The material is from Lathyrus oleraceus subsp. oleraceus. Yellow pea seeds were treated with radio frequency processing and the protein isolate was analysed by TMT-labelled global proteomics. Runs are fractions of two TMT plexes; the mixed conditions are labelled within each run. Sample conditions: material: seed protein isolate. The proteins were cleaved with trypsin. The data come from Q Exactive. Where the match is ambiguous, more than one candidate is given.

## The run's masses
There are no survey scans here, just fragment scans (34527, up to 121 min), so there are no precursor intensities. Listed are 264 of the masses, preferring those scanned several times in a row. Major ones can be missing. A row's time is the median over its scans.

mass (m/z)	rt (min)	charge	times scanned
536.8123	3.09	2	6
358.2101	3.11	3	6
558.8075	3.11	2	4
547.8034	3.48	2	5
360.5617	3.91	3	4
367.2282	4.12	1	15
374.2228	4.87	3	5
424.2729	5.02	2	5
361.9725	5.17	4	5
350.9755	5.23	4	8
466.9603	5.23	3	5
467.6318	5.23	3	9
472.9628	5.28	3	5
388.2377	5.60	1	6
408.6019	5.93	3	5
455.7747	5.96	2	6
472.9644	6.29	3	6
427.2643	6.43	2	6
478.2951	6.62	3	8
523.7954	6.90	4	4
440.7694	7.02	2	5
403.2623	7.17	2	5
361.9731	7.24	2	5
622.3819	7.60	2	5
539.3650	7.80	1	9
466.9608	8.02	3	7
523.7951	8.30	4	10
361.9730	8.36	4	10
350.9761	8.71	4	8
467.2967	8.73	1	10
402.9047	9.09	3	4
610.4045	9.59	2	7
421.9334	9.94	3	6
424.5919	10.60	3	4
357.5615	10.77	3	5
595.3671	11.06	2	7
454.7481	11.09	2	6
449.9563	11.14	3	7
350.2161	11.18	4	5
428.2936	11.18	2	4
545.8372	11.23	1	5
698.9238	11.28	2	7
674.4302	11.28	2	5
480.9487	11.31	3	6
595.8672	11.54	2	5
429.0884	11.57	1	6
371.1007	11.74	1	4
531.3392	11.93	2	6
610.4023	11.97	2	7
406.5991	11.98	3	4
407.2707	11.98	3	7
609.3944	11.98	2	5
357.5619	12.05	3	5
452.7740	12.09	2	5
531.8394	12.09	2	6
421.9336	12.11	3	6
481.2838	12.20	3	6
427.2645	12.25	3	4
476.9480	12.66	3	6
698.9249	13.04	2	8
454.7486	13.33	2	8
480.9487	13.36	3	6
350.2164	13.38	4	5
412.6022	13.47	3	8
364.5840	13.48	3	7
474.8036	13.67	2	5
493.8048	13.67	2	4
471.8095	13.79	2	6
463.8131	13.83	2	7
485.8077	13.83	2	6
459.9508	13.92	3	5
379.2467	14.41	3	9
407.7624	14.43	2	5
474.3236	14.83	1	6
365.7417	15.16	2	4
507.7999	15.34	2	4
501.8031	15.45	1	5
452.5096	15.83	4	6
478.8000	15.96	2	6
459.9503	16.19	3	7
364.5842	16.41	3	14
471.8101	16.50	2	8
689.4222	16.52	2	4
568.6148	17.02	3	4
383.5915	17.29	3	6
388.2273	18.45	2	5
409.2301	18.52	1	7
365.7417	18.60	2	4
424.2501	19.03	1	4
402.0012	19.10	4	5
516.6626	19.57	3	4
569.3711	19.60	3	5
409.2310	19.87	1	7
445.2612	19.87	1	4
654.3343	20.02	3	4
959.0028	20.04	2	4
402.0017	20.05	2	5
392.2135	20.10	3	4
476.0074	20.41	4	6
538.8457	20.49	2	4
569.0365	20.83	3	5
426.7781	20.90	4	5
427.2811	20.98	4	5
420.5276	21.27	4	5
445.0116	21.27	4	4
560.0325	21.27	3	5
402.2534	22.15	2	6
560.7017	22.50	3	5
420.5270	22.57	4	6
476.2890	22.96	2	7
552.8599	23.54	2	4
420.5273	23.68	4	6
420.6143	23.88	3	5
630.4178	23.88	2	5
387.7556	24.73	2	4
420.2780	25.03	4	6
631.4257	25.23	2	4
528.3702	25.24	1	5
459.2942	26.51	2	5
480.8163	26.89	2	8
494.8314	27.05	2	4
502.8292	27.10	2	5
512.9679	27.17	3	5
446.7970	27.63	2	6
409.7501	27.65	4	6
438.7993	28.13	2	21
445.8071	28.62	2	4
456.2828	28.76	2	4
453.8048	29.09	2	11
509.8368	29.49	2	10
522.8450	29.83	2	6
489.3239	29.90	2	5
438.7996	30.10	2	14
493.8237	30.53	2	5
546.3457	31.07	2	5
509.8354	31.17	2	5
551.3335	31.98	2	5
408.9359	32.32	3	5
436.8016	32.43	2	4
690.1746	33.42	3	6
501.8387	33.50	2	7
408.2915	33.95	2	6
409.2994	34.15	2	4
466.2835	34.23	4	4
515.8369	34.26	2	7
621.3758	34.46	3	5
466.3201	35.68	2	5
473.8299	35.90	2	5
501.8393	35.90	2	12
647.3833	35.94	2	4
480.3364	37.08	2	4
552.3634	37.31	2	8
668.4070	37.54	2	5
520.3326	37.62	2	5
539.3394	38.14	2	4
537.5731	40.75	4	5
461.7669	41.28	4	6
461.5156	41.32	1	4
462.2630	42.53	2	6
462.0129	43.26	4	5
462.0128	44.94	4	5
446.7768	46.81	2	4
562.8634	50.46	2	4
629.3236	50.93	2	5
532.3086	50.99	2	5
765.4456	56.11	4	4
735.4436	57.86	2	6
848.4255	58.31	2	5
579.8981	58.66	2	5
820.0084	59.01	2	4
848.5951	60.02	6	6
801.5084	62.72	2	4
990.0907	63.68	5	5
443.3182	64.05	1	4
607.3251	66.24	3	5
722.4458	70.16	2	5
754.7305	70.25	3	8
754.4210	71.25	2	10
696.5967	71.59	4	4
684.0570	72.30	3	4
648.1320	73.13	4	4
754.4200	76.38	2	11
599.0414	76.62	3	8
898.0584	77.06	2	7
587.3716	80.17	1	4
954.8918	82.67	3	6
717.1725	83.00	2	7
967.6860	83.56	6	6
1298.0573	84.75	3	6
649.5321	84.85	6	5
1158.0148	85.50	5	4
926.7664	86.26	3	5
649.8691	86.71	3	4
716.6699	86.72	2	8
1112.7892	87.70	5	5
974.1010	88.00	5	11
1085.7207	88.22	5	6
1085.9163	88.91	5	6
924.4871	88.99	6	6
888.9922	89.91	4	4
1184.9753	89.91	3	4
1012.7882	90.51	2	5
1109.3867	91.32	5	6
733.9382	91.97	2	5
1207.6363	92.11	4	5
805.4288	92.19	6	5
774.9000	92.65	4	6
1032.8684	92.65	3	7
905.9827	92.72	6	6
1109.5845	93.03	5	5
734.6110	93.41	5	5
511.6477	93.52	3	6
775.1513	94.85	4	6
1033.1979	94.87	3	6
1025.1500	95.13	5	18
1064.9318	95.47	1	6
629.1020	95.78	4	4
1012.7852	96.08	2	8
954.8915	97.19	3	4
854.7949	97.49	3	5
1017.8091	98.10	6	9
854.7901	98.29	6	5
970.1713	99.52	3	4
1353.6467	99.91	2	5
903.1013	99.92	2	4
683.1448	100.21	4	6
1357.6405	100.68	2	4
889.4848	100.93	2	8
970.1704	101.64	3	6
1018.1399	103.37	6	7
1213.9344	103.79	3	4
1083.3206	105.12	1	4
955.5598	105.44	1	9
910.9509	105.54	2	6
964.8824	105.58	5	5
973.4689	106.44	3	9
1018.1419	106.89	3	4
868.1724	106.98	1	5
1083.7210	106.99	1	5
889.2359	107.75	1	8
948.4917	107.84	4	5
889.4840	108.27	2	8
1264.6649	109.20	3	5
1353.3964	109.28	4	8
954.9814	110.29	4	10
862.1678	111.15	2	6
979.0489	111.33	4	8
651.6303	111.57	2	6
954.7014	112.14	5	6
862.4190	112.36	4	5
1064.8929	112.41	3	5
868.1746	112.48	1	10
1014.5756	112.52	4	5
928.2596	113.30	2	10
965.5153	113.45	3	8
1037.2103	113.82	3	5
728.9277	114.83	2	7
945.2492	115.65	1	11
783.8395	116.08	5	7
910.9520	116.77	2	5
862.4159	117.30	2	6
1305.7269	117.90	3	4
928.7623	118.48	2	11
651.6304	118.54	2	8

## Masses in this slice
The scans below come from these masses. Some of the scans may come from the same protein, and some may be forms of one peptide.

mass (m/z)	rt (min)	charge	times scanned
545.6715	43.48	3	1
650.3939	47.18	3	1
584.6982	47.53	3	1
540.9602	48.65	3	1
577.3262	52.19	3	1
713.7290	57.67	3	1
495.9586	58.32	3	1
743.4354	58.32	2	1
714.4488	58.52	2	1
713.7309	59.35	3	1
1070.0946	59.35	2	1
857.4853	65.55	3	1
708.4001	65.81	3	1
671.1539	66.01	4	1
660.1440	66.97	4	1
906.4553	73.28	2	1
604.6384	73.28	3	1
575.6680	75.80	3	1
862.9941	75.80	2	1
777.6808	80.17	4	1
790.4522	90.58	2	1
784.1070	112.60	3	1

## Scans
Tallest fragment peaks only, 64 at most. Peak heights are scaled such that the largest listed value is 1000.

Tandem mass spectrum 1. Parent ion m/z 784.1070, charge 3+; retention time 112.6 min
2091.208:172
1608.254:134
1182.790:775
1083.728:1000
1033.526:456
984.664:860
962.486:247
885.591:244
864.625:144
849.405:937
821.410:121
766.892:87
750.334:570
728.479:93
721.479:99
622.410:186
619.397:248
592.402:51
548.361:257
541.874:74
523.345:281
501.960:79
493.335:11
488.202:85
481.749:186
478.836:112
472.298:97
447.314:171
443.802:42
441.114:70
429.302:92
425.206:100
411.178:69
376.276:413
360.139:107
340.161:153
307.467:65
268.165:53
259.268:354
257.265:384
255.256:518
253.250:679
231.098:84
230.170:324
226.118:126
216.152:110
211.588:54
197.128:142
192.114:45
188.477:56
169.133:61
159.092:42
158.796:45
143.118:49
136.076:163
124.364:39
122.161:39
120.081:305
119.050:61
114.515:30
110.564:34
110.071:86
Fragment matches:
| m/z | ion |
|---|---|
| 376.276 | y1 +K[+229.1629] |
| 447.314 | y2 +A |
| 548.361 | y3 +T |
| 619.397 | y4 +A |
| 472.298 | b2 +[+229.1629]-EL |
| 750.334 | b4 +C[+45.9877]E |
| 849.405 | b5 +V |
| 962.486 | b6 +I |
| 1033.526 | b7 +A |
| 429.302 | y2-H2O |
| 821.410 | a5 |
| 360.139 | internal TEE |
| 230.170 | whole tag |
Sequence: [+229.1629]-ELC[+45.9877]EVIALTEELLATAK[+229.1629]
Chance of being right: 90%
Next best: -

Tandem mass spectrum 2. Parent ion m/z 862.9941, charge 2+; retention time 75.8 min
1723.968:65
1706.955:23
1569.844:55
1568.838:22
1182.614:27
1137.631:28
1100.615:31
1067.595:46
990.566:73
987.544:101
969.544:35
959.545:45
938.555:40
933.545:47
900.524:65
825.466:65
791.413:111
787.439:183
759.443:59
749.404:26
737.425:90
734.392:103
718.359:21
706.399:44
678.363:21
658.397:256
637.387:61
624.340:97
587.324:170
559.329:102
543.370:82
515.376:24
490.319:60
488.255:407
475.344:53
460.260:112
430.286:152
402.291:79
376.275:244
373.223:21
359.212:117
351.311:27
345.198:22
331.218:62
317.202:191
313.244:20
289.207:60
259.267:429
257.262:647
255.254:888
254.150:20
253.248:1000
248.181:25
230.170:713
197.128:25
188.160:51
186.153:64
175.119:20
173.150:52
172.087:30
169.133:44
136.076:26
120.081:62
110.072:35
Fragment matches:
| m/z | ion |
|---|---|
| 376.275 | y1 +K(+229.16) |
| 490.319 | y2 +N |
| 637.387 | y3 +F |
| 825.466 | y5 +ST |
| 938.555 | y6 +L |
| 1067.595 | y7 +E |
| 1182.614 | y8 +D |
| 317.202 | b1 +(+229.16)-S |
| 430.286 | b2 +L |
| 543.370 | b3 +L |
| 658.397 | b4 +D |
| 787.439 | b5 +E |
| 900.524 | b6 +L |
| 969.544 | b7-H2O |
| 289.207 | a1 |
| 402.291 | a2 |
| 515.376 | a3 |
| 759.443 | a5 |
| 120.081 | immonium F |
| 230.170 | whole tag |
Sequence: (+229.16)-SLLDELSTFNK(+229.16)
Chance of being right: 99%
Next best: -

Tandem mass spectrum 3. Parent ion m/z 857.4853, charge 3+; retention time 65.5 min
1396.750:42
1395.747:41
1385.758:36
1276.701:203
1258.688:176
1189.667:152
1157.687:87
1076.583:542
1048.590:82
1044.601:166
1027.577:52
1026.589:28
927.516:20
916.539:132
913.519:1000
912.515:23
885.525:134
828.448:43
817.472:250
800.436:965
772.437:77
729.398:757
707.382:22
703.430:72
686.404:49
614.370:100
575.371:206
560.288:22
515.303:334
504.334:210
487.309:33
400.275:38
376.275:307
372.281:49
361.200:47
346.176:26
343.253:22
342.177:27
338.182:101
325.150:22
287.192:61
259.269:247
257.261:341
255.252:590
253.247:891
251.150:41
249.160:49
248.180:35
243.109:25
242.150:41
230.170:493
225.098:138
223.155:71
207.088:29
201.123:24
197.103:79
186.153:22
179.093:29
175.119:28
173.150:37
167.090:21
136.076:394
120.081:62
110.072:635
Fragment matches:
| m/z | ion |
|---|---|
| 376.275 | y1 +K(+229.16) |
| 504.334 | y2 +Q |
| 575.371 | y3 +A |
| 703.430 | y4 +Q |
| 817.472 | y5 +N |
| 916.539 | y6 +V |
| 1044.601 | y7 +Q |
| 1157.687 | y8 +I |
| 287.192 | b1 +(+229.16)-G |
| 400.275 | b2 +L |
| 515.303 | b3 +D |
| 614.370 | b4 +V |
| 729.398 | b5 +D |
| 800.436 | b6 +A |
| 913.519 | b7 +L |
| 1076.583 | b8 +Y |
| 1189.667 | b9 +I |
| 1276.701 | b10 +S |
| 707.382 | b11++ +H |
| 686.404 | y4-NH3 |
| 1027.577 | y7-NH3 |
| 912.515 | y14-H2O++ |
| 1258.688 | b10-H2O |
| 1395.747 | b11-H2O |
| 372.281 | a2 |
| 487.309 | a3 |
| 772.437 | a6 |
| 885.525 | a7 |
| 1048.590 | a8 |
| 197.103 | internal SH-CO |
| 201.123 | internal IS |
| 207.088 | internal SH-H2O |
| 223.155 | internal HI-CO |
| 225.098 | internal SH |
| 242.150 | internal IQ |
| 243.109 | internal NQ |
| 251.150 | internal HI |
| 338.182 | internal ISH |
| 342.177 | internal QVN |
| 110.072 | immonium H |
| 136.076 | immonium Y |
| 230.170 | whole tag |
| 1396.750 | b11-H2O M+1 |
Sequence: (+229.16)-GLDVDALYISHIQVNQAQK(+229.16)
Chance of being right: 99%
Next best: -

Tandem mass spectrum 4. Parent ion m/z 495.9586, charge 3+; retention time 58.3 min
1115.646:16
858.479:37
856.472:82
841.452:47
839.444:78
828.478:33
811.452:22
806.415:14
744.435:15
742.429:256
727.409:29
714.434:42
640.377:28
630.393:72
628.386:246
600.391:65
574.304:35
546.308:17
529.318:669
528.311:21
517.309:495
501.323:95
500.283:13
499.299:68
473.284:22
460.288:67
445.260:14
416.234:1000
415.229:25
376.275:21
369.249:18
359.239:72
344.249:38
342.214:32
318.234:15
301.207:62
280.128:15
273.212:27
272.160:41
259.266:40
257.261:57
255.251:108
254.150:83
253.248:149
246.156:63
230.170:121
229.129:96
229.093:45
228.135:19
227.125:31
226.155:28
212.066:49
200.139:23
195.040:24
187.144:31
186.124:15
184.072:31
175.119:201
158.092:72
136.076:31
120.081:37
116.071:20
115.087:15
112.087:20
Fragment matches:
| m/z | ion |
|---|---|
| 175.119 | y1 +R |
| 246.156 | y2 +A |
| 359.239 | y3 +I |
| 460.288 | y4 +T |
| 517.309 | y5 +G |
| 630.393 | y6 +L |
| 744.435 | y7 +N |
| 858.479 | y8 +N |
| 301.207 | b1 +(+229.16)-A |
| 416.234 | b2 +D |
| 529.318 | b3 +L |
| 628.386 | b4 +V |
| 742.429 | b5 +N |
| 856.472 | b6 +N |
| 158.092 | y1-NH3 |
| 229.129 | y2-NH3 |
| 342.214 | y3-NH3 |
| 499.299 | y5-H2O |
| 500.283 | y5-NH3 |
| 727.409 | y7-NH3 |
| 841.452 | y8-NH3 |
| 839.444 | b6-NH3 |
| 273.212 | a1 |
| 501.323 | a3 |
| 600.391 | a4 |
| 714.434 | a5 |
| 828.478 | a6 |
| 200.139 | internal NL-CO |
| 228.135 | internal NL |
| 229.093 | internal NN |
| 254.150 | internal LGT-H2O |
| 272.160 | internal LGT |
| 112.087 | immonium R-NH3 |
| 230.170 | whole tag |
Sequence: (+229.16)-ADLVNNLGTIAR
Chance of being right: 99%
Next best: -

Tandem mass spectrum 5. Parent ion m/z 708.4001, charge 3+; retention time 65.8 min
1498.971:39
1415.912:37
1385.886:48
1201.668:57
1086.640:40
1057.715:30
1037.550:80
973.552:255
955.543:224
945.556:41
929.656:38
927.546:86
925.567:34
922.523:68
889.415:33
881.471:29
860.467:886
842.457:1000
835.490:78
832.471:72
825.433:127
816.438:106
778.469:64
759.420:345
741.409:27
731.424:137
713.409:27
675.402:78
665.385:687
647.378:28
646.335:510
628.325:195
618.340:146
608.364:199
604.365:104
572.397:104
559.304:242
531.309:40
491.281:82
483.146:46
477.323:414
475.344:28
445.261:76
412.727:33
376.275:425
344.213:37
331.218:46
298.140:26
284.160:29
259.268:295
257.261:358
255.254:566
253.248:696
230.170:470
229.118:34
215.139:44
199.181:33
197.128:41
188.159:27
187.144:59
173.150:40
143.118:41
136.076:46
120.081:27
Fragment matches:
| m/z | ion |
|---|---|
| 376.275 | y1 +K(+229.16) |
| 477.323 | y2 +T |
| 608.364 | y3 +M |
| 665.385 | y4 +G |
| 778.469 | y5 +I |
| 835.490 | y6 +G |
| 922.523 | y7 +S |
| 1037.550 | y8 +D |
| 331.218 | b1 +(+229.16)-T |
| 445.261 | b2 +N |
| 559.304 | b3 +N |
| 646.335 | b4 +S |
| 759.420 | b5 +L |
| 860.467 | b6 +T |
| 973.552 | b7 +I |
| 1086.640 | b8 +I |
| 1201.668 | b9 +D |
| 647.378 | y4-H2O |
| 628.325 | b4-H2O |
| 741.409 | b5-H2O |
| 842.457 | b6-H2O |
| 955.543 | b7-H2O |
| 531.309 | a3 |
| 618.340 | a4 |
| 731.424 | a5 |
| 832.471 | a6 |
| 945.556 | a7 |
| 187.144 | internal LT-CO |
| 197.128 | internal LT-H2O |
| 215.139 | internal LT |
| 229.118 | internal ID |
| 230.170 | whole tag |
Sequence: (+229.16)-TNNSLTIIDSGIGMTK(+229.16)
Chance of being right: 99%
Next best: -

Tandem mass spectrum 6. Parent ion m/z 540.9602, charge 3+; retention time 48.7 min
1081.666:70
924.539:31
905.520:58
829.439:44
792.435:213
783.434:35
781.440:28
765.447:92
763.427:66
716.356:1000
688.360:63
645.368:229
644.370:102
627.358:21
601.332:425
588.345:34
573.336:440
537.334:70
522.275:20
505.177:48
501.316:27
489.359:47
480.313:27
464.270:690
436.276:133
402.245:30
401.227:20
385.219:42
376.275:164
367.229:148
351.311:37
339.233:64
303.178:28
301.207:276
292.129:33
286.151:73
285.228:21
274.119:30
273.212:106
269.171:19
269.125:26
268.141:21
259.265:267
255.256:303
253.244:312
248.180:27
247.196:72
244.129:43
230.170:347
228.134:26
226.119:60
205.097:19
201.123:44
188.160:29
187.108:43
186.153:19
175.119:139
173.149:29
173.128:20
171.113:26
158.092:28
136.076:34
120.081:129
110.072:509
Fragment matches:
| m/z | ion |
|---|---|
| 175.119 | y1 +R |
| 303.178 | y2 +Q |
| 402.245 | y3 +V |
| 501.316 | y4 +V |
| 588.345 | y5 +S |
| 645.368 | y6 +G |
| 792.435 | y7 +F |
| 905.520 | y8 +L |
| 301.207 | b1 +(+229.16)-A |
| 464.270 | b2 +Y |
| 601.332 | b3 +H |
| 716.356 | b4 +D |
| 829.439 | b5 +L |
| 158.092 | y1-NH3 |
| 286.151 | y2-NH3 |
| 385.219 | y3-NH3 |
| 627.358 | y6-H2O |
| 273.212 | a1 |
| 436.276 | a2 |
| 573.336 | a3 |
| 688.360 | a4 |
| 187.108 | internal SV |
| 205.097 | internal FG |
| 226.119 | internal GSV-H2O |
| 228.134 | internal VQ |
| 244.129 | internal GSV |
| 274.119 | internal FGS-H2O |
| 292.129 | internal FGS |
| 110.072 | immonium H |
| 120.081 | immonium F |
| 136.076 | immonium Y |
| 230.170 | whole tag |
Sequence: (+229.16)-AYHDLFGSVVQR
Chance of being right: 99%
Next best: -

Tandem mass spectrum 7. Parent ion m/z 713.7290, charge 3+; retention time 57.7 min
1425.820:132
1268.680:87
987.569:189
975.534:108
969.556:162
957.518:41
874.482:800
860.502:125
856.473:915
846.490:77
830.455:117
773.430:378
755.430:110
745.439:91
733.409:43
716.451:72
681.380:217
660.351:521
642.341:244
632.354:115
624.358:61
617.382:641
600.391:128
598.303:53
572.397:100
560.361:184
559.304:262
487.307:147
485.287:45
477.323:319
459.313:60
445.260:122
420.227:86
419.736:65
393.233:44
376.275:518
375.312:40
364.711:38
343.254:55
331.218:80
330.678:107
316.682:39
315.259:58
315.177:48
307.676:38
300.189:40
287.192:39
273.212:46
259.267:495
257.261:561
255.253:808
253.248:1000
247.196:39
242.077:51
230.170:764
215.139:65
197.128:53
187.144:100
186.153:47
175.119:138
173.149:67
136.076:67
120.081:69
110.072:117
Fragment matches:
| m/z | ion |
|---|---|
| 376.275 | y1 +K(+229.16) |
| 477.323 | y2 +T |
| 624.358 | y3 +M(+15.99) |
| 681.380 | y4 +G |
| 331.218 | b1 +(+229.16)-T |
| 445.260 | b2 +N |
| 559.304 | b3 +N |
| 660.351 | b4 +T |
| 773.430 | b5 +L |
| 874.482 | b6 +T |
| 987.569 | b7 +I |
| 459.313 | y2-H2O |
| 560.361 | y3-CH4SO |
| 617.382 | y4-CH4SO |
| 716.451 | y5-CH4SO |
| 860.502 | y7-CH4SO |
| 975.534 | y8-CH4SO |
| 642.341 | b4-H2O |
| 755.430 | b5-H2O |
| 856.473 | b6-H2O |
| 969.556 | b7-H2O |
| 632.354 | a4 |
| 745.439 | a5 |
| 846.490 | a6 |
| 230.170 | whole tag |
Sequence: (+229.16)-TNNTLTIIDSGVGM(+15.99)TK(+229.16)
Chance of being right: 99%
Next best: -

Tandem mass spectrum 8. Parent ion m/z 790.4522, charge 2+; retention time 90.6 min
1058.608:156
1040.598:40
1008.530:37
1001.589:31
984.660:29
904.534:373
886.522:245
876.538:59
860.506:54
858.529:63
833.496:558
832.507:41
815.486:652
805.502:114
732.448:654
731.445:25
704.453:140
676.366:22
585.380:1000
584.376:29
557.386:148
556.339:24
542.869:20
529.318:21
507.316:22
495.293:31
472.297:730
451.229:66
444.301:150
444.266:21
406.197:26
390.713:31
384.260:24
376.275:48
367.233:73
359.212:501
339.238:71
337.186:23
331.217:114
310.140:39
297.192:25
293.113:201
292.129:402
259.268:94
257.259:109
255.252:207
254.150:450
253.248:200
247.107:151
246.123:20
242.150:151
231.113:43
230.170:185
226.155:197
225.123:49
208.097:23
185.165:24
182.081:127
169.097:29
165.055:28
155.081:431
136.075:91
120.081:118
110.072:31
Fragment matches:
| m/z | ion |
|---|---|
| 182.081 | y1 +Y |
| 310.140 | y2 +Q |
| 676.366 | y6 |
| 359.212 | b1 +(+229.16)-E |
| 472.297 | b2 +L |
| 585.380 | b3 +L |
| 732.448 | b4 +F |
| 833.496 | b5 +T |
| 904.534 | b6 +A |
| 1001.589 | b7 +P |
| 1058.608 | b8 +G |
| 292.129 | y2-H2O |
| 293.113 | y2-NH3 |
| 406.197 | y3-NH3 |
| 815.486 | b5-H2O |
| 886.522 | b6-H2O |
| 1040.598 | b8-H2O |
| 331.217 | a1 |
| 444.301 | a2 |
| 557.386 | a3 |
| 704.453 | a4 |
| 805.502 | a5 |
| 876.538 | a6 |
| 155.081 | internal PG |
| 169.097 | internal AP |
| 242.150 | internal LQ |
| 254.150 | internal PGV |
| 367.233 | internal PGVL |
| 495.293 | internal PGVLQ |
| 120.081 | immonium F |
| 136.075 | immonium Y |
| 230.170 | whole tag |
Sequence: (+229.16)-ELLFTAPGVLQY
Chance of being right: 99%
Next best: -

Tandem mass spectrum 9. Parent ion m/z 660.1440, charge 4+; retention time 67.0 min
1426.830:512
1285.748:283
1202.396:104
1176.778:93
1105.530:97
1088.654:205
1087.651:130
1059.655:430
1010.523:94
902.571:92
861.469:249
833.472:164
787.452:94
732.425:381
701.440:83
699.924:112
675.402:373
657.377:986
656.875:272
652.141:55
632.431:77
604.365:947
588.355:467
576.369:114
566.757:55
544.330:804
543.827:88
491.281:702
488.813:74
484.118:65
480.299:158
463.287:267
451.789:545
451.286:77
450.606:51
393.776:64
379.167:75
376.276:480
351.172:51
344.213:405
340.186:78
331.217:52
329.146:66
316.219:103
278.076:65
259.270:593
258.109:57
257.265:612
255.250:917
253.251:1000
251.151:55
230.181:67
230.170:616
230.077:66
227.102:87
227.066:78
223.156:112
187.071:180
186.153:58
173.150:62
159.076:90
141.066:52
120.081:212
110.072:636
Fragment matches:
| m/z | ion |
|---|---|
| 376.276 | y1 +K(+229.16) |
| 588.355 | y3 +PD |
| 701.440 | y4 +I |
| 902.571 | b4 |
| 451.789 | b4++ |
| 480.299 | b5++ +G |
| 1087.651 | b6 +Q |
| 544.330 | b6++ |
| 657.377 | b8++ +PE |
| 1426.830 | b9 +L |
| 787.452 | b10++ +F |
| 1059.655 | a6 |
| 340.186 | internal PEL |
| 110.072 | immonium H |
| 120.081 | immonium F |
| 230.170 | whole tag |
Sequence: (+229.16)-SK(+229.16)LDGQPELFIHIIPDK(+229.16)
Chance of being right: 99%
Next best: -

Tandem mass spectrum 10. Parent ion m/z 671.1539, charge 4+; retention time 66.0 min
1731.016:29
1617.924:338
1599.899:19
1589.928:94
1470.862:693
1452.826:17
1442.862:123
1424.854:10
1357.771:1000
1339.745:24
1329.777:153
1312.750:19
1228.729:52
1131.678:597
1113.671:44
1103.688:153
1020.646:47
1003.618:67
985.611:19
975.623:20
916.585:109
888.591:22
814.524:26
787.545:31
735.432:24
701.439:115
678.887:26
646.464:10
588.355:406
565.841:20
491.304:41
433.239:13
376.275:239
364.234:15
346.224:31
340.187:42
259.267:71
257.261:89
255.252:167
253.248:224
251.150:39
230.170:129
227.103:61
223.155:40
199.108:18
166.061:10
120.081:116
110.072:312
Fragment matches:
| m/z | ion |
|---|---|
| 376.275 | y1 +K(+229.16) |
| 491.304 | y2 +D |
| 588.355 | y3 +P |
| 701.439 | y4 +I |
| 814.524 | y5 +I |
| 787.545 | b3 +(+229.16)-SK(+229.16)L |
| 916.585 | b4 +E |
| 1003.618 | b5 +S |
| 1131.678 | b6 +Q |
| 1228.729 | b7 +P |
| 1357.771 | b8 +E |
| 1470.862 | b9 +L |
| 1617.924 | b10 +F |
| 1731.016 | b11 +I |
| 985.611 | b5-H2O |
| 1113.671 | b6-H2O |
| 646.464 | a2 |
| 888.591 | a4 |
| 975.623 | a5 |
| 1103.688 | a6 |
| 1329.777 | a8 |
| 1442.862 | a9 |
| 1589.928 | a10 |
| 199.108 | internal PE-CO |
| 223.155 | internal IH-CO |
| 227.103 | internal PE |
| 251.150 | internal IH |
| 340.187 | internal PEL |
| 364.234 | internal IHI |
| 110.072 | immonium H |
| 120.081 | immonium F |
| 230.170 | whole tag |
Sequence: (+229.16)-SK(+229.16)LESQPELFIHIIPDK(+229.16)
Chance of being right: 99%
Next best: -

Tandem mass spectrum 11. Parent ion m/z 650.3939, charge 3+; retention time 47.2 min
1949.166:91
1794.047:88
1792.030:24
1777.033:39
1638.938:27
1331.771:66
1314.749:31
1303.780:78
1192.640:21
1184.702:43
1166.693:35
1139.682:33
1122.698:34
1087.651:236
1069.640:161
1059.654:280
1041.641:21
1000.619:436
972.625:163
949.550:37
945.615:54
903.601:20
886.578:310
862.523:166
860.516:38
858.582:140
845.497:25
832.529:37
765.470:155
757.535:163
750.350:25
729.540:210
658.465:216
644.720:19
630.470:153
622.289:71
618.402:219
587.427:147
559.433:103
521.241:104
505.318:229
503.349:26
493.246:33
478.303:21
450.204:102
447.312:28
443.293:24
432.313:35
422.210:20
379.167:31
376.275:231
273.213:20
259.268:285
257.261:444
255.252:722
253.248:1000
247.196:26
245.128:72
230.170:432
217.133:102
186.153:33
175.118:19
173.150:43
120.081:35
Fragment matches:
| m/z | ion |
|---|---|
| 376.275 | y1 +K(+229.16) |
| 505.318 | y2 +E |
| 618.402 | y3 +L |
| 765.470 | y4 +F |
| 862.523 | y5 +P |
| 949.550 | y6 +S |
| 1192.640 | y8 +EN |
| 587.427 | b1 +(+229.16)-K(+229.16) |
| 658.465 | b2 +A |
| 757.535 | b3 +V |
| 886.578 | b4 +E |
| 1000.619 | b5 +N |
| 1087.651 | b6 +S |
| 1184.702 | b7 +P |
| 1331.771 | b8 +F |
| 845.497 | y5-NH3 |
| 1069.640 | b6-H2O |
| 1166.693 | b7-H2O |
| 1314.749 | b8-NH3 |
| 559.433 | a1 |
| 630.470 | a2 |
| 729.540 | a3 |
| 858.582 | a4 |
| 972.625 | a5 |
| 1059.654 | a6 |
| 1303.780 | a8 |
| 644.720 | parent-NH3+++ |
| 1949.166 | parent |
| 217.133 | internal PF-CO |
| 245.128 | internal PF |
| 120.081 | immonium F |
| 230.170 | whole tag |
Sequence: (+229.16)-K(+229.16)AVENSPFLEK(+229.16)
Chance of being right: 99%
Next best: -

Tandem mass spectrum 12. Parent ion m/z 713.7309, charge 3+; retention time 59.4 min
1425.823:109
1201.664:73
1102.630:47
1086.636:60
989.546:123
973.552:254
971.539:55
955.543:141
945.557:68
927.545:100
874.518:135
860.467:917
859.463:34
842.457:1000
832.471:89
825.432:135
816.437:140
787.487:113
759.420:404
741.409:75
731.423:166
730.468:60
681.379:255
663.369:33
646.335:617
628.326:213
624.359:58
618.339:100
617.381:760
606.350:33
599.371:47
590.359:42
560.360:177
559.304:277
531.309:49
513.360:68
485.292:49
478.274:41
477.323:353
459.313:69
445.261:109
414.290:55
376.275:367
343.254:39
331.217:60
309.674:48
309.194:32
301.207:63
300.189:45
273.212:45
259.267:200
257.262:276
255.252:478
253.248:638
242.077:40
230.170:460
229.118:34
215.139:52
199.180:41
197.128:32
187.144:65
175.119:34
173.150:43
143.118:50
Compared with scan 5, this peptide measures about 15.99 Da heavier. The peaks in common include that scan's b4, b5, b6, b7, b8, b9, y1 and y2. Moved by the same mass: scan 5's y3 to 624.359, y4 to 681.379.
Fragment matches:
| m/z | ion |
|---|---|
| 376.275 | y1 +K(+229.16) |
| 477.323 | y2 +T |
| 624.359 | y3 +M(+15.99) |
| 681.379 | y4 +G |
| 331.217 | b1 +(+229.16)-T |
| 445.261 | b2 +N |
| 559.304 | b3 +N |
| 646.335 | b4 +S |
| 759.420 | b5 +L |
| 860.467 | b6 +T |
| 973.552 | b7 +I |
| 1086.636 | b8 +I |
| 1201.664 | b9 +D |
| 459.313 | y2-H2O |
| 560.360 | y3-CH4SO |
| 606.350 | y3-H2O |
| 617.381 | y4-CH4SO |
| 663.369 | y4-H2O |
| 730.468 | y5-CH4SO |
| 787.487 | y6-CH4SO |
| 874.518 | y7-CH4SO |
| 989.546 | y8-CH4SO |
| 1102.630 | y9-CH4SO |
| 628.326 | b4-H2O |
| 741.409 | b5-H2O |
| 842.457 | b6-H2O |
| 955.543 | b7-H2O |
| 531.309 | a3 |
| 618.339 | a4 |
| 731.423 | a5 |
| 832.471 | a6 |
| 945.557 | a7 |
| 187.144 | internal LT-CO |
| 197.128 | internal LT-H2O |
| 215.139 | internal LT |
| 229.118 | internal ID |
| 230.170 | whole tag |
Sequence: (+229.16)-TNNSLTIIDSGIGM(+15.99)TK(+229.16)
Chance of being right: 99%
Next best: -

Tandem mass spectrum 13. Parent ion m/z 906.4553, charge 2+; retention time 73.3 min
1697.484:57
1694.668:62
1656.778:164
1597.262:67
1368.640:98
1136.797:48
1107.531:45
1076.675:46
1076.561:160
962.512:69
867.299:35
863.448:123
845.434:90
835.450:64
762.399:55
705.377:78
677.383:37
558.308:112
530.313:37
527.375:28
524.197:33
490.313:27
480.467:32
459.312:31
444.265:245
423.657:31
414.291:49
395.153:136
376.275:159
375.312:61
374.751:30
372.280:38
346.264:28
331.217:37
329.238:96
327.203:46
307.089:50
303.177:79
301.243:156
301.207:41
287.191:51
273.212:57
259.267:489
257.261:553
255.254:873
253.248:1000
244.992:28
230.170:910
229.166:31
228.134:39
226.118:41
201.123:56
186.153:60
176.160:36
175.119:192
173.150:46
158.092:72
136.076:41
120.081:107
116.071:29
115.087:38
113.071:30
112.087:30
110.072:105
Fragment matches:
| m/z | ion |
|---|---|
| 175.119 | y1 +R |
| 395.153 | y3 +AC[+45.9877] |
| 524.197 | y4 +E |
| 1107.531 | y10 |
| 1368.640 | y12 +NF |
| 329.238 | b1 +[+229.1629]-V |
| 444.265 | b2 +D |
| 558.308 | b3 +N |
| 705.377 | b4 +F |
| 762.399 | b5 +G |
| 863.448 | b6 +T |
| 962.512 | b7 +V |
| 1076.561 | b8 +N |
| 158.092 | y1-NH3 |
| 307.089 | y2-NH3 |
| 845.434 | b6-H2O |
| 301.243 | a1 |
| 530.313 | a3 |
| 677.383 | a4 |
| 835.450 | a6 |
| 327.203 | internal VNL |
| 112.087 | immonium R-NH3 |
| 120.081 | immonium F |
| 230.170 | whole tag |
Sequence: [+229.1629]-VDNFGTVNLVEAC[+45.9877]R
Chance of being right: 90%
Next best: -

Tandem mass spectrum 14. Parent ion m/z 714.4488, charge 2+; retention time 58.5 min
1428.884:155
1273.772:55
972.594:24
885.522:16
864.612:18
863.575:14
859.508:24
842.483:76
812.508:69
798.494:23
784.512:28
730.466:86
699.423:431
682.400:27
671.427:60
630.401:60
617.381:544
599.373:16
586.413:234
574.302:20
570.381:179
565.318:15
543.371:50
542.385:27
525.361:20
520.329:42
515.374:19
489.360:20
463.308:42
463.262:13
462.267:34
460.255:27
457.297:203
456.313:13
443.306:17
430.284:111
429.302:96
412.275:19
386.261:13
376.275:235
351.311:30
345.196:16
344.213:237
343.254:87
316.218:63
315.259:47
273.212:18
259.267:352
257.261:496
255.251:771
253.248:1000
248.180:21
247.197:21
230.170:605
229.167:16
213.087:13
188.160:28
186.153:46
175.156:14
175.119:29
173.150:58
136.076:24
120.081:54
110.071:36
Fragment matches:
| m/z | ion |
|---|---|
| 376.275 | y1 +K(+229.16) |
| 489.360 | y2 +I |
| 586.413 | y3 +P |
| 798.494 | y5 +PD |
| 885.522 | y6 +S |
| 343.254 | b1 +(+229.16)-L |
| 430.284 | b2 +S |
| 543.371 | b3 +L |
| 630.401 | b4 +S |
| 842.483 | b6 +PD |
| 412.275 | b2-H2O |
| 525.361 | b3-H2O |
| 315.259 | a1 |
| 515.374 | a3 |
| 230.170 | whole tag |
Sequence: (+229.16)-LSLSPDPIK(+229.16)
Chance of being right: 90%
Next best: -
Probably mixed in: (+229.16)-NLLEIPGSK(+229.16)/2 at m/z 714.95, with b2 457.297, y2 463.308, y3 520.329, b3 570.381, y4 617.381, b4 699.423, y5 730.466, b5 812.508, y6 859.508, y7 972.594

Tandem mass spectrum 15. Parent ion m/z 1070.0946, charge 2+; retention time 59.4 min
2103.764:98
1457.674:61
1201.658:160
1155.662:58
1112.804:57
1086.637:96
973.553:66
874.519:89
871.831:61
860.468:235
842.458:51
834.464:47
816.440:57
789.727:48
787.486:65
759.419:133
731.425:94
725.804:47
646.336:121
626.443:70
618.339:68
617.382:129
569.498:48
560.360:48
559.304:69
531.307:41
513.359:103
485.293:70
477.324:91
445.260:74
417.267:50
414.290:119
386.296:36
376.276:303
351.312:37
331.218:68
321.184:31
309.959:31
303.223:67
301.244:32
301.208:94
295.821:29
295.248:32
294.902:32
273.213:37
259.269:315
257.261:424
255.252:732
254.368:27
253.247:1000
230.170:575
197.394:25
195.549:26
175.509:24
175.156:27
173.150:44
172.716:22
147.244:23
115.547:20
Same neutral mass as scan 12, in a different charge state and at about the same time. Shared peaks include that scan's b4, b5, b6, b7, b8, b9, y1 and y2.
Fragment matches:
| m/z | ion |
|---|---|
| 376.276 | y1 +K(+229.16) |
| 477.324 | y2 +T |
| 331.218 | b1 +(+229.16)-T |
| 445.260 | b2 +N |
| 559.304 | b3 +N |
| 646.336 | b4 +S |
| 759.419 | b5 +L |
| 860.468 | b6 +T |
| 973.553 | b7 +I |
| 1086.637 | b8 +I |
| 1201.658 | b9 +D |
| 560.360 | y3-CH4SO |
| 617.382 | y4-CH4SO |
| 787.486 | y6-CH4SO |
| 834.464 | y6-NH3 |
| 874.519 | y7-CH4SO |
| 842.458 | b6-H2O |
| 303.223 | a1 |
| 417.267 | a2 |
| 531.307 | a3 |
| 618.339 | a4 |
| 731.425 | a5 |
| 230.170 | whole tag |
Sequence: (+229.16)-TNNSLTIIDSGIGM(+15.99)TK(+229.16)
Chance of being right: 99%
Next best: -

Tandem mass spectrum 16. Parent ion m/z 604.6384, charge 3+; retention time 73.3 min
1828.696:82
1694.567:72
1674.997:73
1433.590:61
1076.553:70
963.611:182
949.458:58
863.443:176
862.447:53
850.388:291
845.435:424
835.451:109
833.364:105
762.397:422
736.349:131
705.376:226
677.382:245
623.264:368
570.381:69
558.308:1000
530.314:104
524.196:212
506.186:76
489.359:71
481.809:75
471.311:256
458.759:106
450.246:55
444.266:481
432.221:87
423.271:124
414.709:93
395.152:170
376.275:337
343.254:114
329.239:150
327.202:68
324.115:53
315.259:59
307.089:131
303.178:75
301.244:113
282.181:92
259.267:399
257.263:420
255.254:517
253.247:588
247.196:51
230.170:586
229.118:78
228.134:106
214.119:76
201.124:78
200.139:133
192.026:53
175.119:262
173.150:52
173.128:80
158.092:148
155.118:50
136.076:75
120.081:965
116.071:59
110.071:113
The same neutral mass as scan 13, in a different charge state and at about the same time. Shared peaks include that scan's b3, b4, b5, b6, b8, y1, y3 and y4.
Fragment matches:
| m/z | ion |
|---|---|
| 175.119 | y1 +R |
| 324.115 | y2 +C[+45.9877] |
| 395.152 | y3 +A |
| 524.196 | y4 +E |
| 623.264 | y5 +V |
| 736.349 | y6 +L |
| 850.388 | y7 +N |
| 949.458 | y8 +V |
| 329.239 | b1 +[+229.1629]-V |
| 444.266 | b2 +D |
| 558.308 | b3 +N |
| 705.376 | b4 +F |
| 762.397 | b5 +G |
| 863.443 | b6 +T |
| 1076.553 | b8 +VN |
| 158.092 | y1-NH3 |
| 307.089 | y2-NH3 |
| 506.186 | y4-H2O |
| 833.364 | y7-NH3 |
| 845.435 | b6-H2O |
| 301.244 | a1 |
| 530.314 | a3 |
| 677.382 | a4 |
| 835.451 | a6 |
| 173.128 | internal TV-CO |
| 200.139 | internal NL-CO |
| 201.124 | internal TV |
| 214.119 | internal VN |
| 228.134 | internal NL |
| 229.118 | internal VE |
| 327.202 | internal VNL |
| 120.081 | immonium F |
| 230.170 | whole tag |
Sequence: [+229.1629]-VDNFGTVNLVEAC[+45.9877]R
Chance of being right: 90%
Next best: -

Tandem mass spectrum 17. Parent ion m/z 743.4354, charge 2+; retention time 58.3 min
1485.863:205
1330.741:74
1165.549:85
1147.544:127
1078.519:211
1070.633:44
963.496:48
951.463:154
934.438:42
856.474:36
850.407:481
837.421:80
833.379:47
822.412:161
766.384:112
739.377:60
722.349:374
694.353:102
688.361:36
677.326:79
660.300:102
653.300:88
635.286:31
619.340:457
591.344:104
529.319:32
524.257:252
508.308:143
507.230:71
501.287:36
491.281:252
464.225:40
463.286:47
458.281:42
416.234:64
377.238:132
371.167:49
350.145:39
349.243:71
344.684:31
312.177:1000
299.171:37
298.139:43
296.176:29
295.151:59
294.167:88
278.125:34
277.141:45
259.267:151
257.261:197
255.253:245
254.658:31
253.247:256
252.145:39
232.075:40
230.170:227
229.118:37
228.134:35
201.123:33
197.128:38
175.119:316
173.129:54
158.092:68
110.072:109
Same neutral mass as scan 4, at another charge and at about the same time. Recurring here: scan 4's b2, b3, b6 and y1.
Fragment matches:
| m/z | ion |
|---|---|
| 175.119 | y1 +R |
| 1070.633 | y10 |
| 416.234 | b2 +(+229.16)-AD |
| 529.319 | b3 +L |
| 856.474 | b6 +VNN |
| 158.092 | y1-NH3 |
| 1485.863 | parent |
| 230.170 | whole tag |
Sequence: (+229.16)-ADLVNNLGTIAR
Chance of being right: 90%
Next best: -

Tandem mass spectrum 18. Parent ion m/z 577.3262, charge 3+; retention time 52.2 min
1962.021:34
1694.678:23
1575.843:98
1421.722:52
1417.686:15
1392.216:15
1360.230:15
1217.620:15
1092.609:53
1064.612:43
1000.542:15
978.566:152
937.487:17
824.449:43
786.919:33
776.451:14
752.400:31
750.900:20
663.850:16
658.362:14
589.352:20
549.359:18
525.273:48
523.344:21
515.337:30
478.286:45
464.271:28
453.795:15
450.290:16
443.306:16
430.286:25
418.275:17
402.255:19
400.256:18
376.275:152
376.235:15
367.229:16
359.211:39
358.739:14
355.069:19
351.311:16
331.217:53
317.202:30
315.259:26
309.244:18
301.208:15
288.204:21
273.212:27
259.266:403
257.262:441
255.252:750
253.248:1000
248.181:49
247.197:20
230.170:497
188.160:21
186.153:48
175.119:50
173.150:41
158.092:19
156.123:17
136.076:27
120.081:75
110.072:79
Fragment matches:
| m/z | ion |
|---|---|
| 376.275 | y1 +K[+229.1629] |
| 525.273 | y2 +C[+45.9877] |
| 752.400 | y4 +NL |
| 359.211 | b1 +[+229.1629]-E |
| 358.739 | b2++ +K[+229.1629] |
| 978.566 | b4 +FD |
| 1092.609 | b5 +N |
| 331.217 | a1 |
| 1064.612 | a5 |
| 120.081 | immonium F |
| 230.170 | whole tag |
Sequence: [+229.1629]-EK[+229.1629]FDNLC[+45.9877]K[+229.1629]
Chance of being right: 90%
Next best: -

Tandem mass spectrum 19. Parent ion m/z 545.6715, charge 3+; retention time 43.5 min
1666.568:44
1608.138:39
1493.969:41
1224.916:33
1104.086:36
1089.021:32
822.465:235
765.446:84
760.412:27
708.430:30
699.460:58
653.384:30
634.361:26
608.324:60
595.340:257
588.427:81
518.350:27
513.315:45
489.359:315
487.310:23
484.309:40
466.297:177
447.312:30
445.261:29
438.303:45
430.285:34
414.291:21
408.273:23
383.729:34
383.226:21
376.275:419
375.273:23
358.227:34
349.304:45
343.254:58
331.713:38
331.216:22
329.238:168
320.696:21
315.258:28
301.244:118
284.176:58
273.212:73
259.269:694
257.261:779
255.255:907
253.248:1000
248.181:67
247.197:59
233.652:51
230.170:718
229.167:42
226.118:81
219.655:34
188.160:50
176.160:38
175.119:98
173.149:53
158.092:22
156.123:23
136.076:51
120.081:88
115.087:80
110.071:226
Fragment matches:
| m/z | ion |
|---|---|
| 376.275 | y1 +K(+229.16) |
| 489.359 | y2 +L |
| 588.427 | y3 +V |
| 329.238 | b1 +(+229.16)-V |
| 466.297 | b2 +H |
| 233.652 | b2++ |
| 595.340 | b3 +E |
| 708.430 | b4 +L |
| 765.446 | b5 +G |
| 383.226 | b5++ |
| 822.465 | b6 +G |
| 699.460 | y4-NH3 |
| 301.244 | a1 |
| 438.303 | a2 |
| 110.071 | immonium H |
| 230.170 | whole tag |
Sequence: (+229.16)-VHELGGPQVLK(+229.16)
Chance of being right: 99%
Next best: -

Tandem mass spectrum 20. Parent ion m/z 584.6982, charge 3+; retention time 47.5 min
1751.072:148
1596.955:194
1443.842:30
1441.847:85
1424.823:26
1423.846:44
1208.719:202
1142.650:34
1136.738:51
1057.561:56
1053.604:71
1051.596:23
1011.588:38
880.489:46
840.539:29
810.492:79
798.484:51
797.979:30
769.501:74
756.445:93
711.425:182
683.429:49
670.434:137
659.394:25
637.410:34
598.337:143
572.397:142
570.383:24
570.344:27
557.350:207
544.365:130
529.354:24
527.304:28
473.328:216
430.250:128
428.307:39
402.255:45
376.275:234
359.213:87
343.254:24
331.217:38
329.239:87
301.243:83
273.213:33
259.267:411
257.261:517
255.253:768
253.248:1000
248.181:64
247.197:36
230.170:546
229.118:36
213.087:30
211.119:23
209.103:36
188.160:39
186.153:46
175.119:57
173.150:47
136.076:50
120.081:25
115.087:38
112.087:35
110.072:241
Fragment matches:
| m/z | ion |
|---|---|
| 376.275 | y1 +K(+229.16) |
| 473.328 | y2 +P |
| 544.365 | y3 +A |
| 659.394 | y4 +D |
| 756.445 | y5 +P |
| 1423.846 | y11 |
| 329.239 | b1 +(+229.16)-V |
| 428.307 | b2 +V |
| 557.350 | b3 +E |
| 670.434 | b4 +I |
| 769.501 | b5 +V |
| 840.539 | b6 +A |
| 1208.719 | b9 +RPD |
| 301.243 | a1 |
| 529.354 | a3 |
| 112.087 | immonium R-NH3 |
| 230.170 | whole tag |
Sequence: (+229.16)-VVEIVARPDAPK(+229.16)
Chance of being right: 99%
Next best: -

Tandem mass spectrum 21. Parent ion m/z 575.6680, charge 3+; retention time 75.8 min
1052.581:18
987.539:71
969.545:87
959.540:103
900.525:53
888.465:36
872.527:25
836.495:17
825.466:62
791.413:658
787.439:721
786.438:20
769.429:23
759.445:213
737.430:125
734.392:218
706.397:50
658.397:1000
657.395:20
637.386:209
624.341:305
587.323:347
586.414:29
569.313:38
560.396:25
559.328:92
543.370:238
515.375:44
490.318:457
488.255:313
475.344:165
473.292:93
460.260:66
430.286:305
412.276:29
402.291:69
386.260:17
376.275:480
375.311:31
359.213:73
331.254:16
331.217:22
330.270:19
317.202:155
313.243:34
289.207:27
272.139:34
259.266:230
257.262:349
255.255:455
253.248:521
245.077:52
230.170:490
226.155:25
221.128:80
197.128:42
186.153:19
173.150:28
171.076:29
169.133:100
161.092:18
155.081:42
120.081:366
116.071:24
The same neutral mass as scan 2, at another charge and at about the same time. The peaks in common include that scan's b3, b4, b5, b6, y1, y2, y3 and y5.
Fragment matches:
| m/z | ion |
|---|---|
| 376.275 | y1 +K(+229.16) |
| 490.318 | y2 +N |
| 637.386 | y3 +F |
| 825.466 | y5 +ST |
| 317.202 | b1 +(+229.16)-S |
| 430.286 | b2 +L |
| 543.370 | b3 +L |
| 658.397 | b4 +D |
| 787.439 | b5 +E |
| 900.525 | b6 +L |
| 473.292 | y2-NH3 |
| 412.276 | b2-H2O |
| 769.429 | b5-H2O |
| 969.545 | b7-H2O |
| 289.207 | a1 |
| 402.291 | a2 |
| 515.375 | a3 |
| 759.445 | a5 |
| 872.527 | a6 |
| 245.077 | internal DE |
| 120.081 | immonium F |
| 230.170 | whole tag |
Sequence: (+229.16)-SLLDELSTFNK(+229.16)
Chance of being right: 99%
Next best: -

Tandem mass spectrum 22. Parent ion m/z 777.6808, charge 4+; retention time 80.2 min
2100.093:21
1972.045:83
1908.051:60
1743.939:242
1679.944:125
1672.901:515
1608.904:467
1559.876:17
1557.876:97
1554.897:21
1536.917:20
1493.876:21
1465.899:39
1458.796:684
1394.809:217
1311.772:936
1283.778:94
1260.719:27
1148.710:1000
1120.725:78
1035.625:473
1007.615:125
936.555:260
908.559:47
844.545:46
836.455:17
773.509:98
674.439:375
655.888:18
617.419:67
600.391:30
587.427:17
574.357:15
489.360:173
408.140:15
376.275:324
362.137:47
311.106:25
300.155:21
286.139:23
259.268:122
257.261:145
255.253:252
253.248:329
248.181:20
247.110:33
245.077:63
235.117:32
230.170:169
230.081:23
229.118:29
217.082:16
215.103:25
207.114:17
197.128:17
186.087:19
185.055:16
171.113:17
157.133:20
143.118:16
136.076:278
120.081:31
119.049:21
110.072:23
Fragment matches:
| m/z | ion |
|---|---|
| 376.275 | y1 +K(+229.16) |
| 489.360 | y2 +L |
| 617.419 | y3 +Q |
| 674.439 | y4 +G |
| 773.509 | y5 +V |
| 844.545 | y6 +A |
| 1007.615 | y7 +Y |
| 587.427 | b1 +(+229.16)-K(+229.16) |
| 936.555 | b4 +GYE |
| 1035.625 | b5 +V |
| 1148.710 | b6 +I |
| 1311.772 | b7 +Y |
| 1458.796 | b8 +M(+15.99) |
| 1557.876 | b9 +V |
| 1672.901 | b10 +D |
| 1743.939 | b11 +A |
| 1972.045 | b13 +ID |
| 600.391 | y3-NH3 |
| 1394.809 | b8-CH4SO |
| 1493.876 | b9-CH4SO |
| 1608.904 | b10-CH4SO |
| 1679.944 | b11-CH4SO |
| 1908.051 | b13-CH4SO |
| 908.559 | a4 |
| 1283.778 | a7 |
| 143.118 | internal AV-CO |
| 171.113 | internal AV |
| 186.087 | internal GQ |
| 215.103 | internal VD |
| 217.082 | internal DE-CO |
| 229.118 | internal EV |
| 245.077 | internal DE |
| 247.110 | internal M(+15.99)V |
| 286.139 | internal VDA |
| 300.155 | internal DAI |
| 311.106 | internal YM(+15.99) |
| 362.137 | internal M(+15.99)VD |
| 408.140 | internal DEY |
| 136.076 | immonium Y |
| 230.170 | whole tag |
Sequence: (+229.16)-K(+229.16)GYEVIYM(+15.99)VDAIDEYAVGQLK(+229.16)
Chance of being right: 50%
Next best: (+229.16)-K(+229.16)GYEVLYM(+15.99)VDAIDEYAVGQLK(+229.16) 50%
Leucine and isoleucine cannot be told apart here.

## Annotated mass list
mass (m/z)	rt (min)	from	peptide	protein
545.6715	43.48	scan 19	(+229.16)-VHELGGPQVLK(+229.16)	Probable quinone oxidoreductase (A0A9D4VXP2)
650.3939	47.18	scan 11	(+229.16)-K(+229.16)AVENSPFLEK(+229.16)	Histidine kinase/HSP90-like ATPase domain-containing protein (A0A9D5AIS4)
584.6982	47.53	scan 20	(+229.16)-VVEIVARPDAPK(+229.16)	NAD(P)-binding domain-containing protein (A0A9D4X7J3)
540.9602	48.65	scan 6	(+229.16)-AYHDLFGSVVQR	NAD(P)-binding domain-containing protein (A0A9D4X7J3)
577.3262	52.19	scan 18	[+229.1629]-EK[+229.1629]FDNLC[+45.9877]K[+229.1629]	Histidine kinase/HSP90-like ATPase domain-containing protein (A0A9D5AIS4)
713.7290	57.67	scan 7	(+229.16)-TNNTLTIIDSGVGM(+15.99)TK(+229.16)	a variant or close relative of Histidine kinase/HSP90-like ATPase domain-containing protein (A0A9D5AIS4)
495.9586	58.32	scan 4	(+229.16)-ADLVNNLGTIAR	Histidine kinase/HSP90-like ATPase domain-containing protein (A0A9D5AIS4)
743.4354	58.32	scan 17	(+229.16)-ADLVNNLGTIAR	Histidine kinase/HSP90-like ATPase domain-containing protein (A0A9D5AIS4)
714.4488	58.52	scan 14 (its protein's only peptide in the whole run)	(+229.16)-LSLSPDPIK(+229.16)	threonine--tRNA ligase (A0A9D5B665) (rests on one peptide)
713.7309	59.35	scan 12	(+229.16)-TNNSLTIIDSGIGM(+15.99)TK(+229.16)	Histidine kinase/HSP90-like ATPase domain-containing protein (A0A9D5AIS4)
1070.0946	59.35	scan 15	(+229.16)-TNNSLTIIDSGIGM(+15.99)TK(+229.16)	Histidine kinase/HSP90-like ATPase domain-containing protein (A0A9D5AIS4)
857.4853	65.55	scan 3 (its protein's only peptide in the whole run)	(+229.16)-GLDVDALYISHIQVNQAQK(+229.16)	60S ribosomal protein L17B (A0A9D4ZWK1) (rests on one peptide)
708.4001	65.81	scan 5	(+229.16)-TNNSLTIIDSGIGMTK(+229.16)	Histidine kinase/HSP90-like ATPase domain-containing protein (A0A9D5AIS4)
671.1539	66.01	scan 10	(+229.16)-SK(+229.16)LESQPELFIHIIPDK(+229.16)	a variant or close relative of Histidine kinase/HSP90-like ATPase domain-containing protein (A0A9D5AIS4)
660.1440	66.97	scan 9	(+229.16)-SK(+229.16)LDGQPELFIHIIPDK(+229.16)	Histidine kinase/HSP90-like ATPase domain-containing protein (A0A9D5AIS4)
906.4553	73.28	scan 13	[+229.1629]-VDNFGTVNLVEAC[+45.9877]R	NAD(P)-binding domain-containing protein (A0A9D4X7J3)
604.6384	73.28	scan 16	[+229.1629]-VDNFGTVNLVEAC[+45.9877]R	NAD(P)-binding domain-containing protein (A0A9D4X7J3)
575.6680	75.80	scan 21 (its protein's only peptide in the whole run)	(+229.16)-SLLDELSTFNK(+229.16)	Outer envelope pore protein 16-2, chloroplastic (A0A9D5AQE3) (rests on one peptide)
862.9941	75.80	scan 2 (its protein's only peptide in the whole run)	(+229.16)-SLLDELSTFNK(+229.16)	Outer envelope pore protein 16-2, chloroplastic (A0A9D5AQE3) (rests on one peptide)
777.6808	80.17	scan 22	(+229.16)-K(+229.16)GYEVIYM(+15.99)VDAIDEYAVGQLK(+229.16) (I or L uncertain)	Histidine kinase/HSP90-like ATPase domain-containing protein (A0A9D5AIS4)
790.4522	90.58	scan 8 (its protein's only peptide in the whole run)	(+229.16)-ELLFTAPGVLQY	Fructose-bisphosphate aldolase (A0A9D5BA42) (rests on one peptide)
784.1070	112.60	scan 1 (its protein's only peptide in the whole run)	[+229.1629]-ELC[+45.9877]EVIALTEELLATAK[+229.1629]	Tudor domain-containing protein (A0A9D5AJK2) (rests on one peptide)

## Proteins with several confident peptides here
- Scans 4, 5, 7, 9, 10, 11, 12, 15, 17, 18 and 22: 8 peptides of Histidine kinase/HSP90-like ATPase domain-containing protein (KIW84_054678, A0A9D5AIS4) or of its close relatives.
- Scans 6, 13, 16 and 20: 3 peptides of NAD(P)-binding domain-containing protein (KIW84_041239, A0A9D4X7J3). These scans cover residues 147-160, 267-278 and 280-291 of its 291 residues.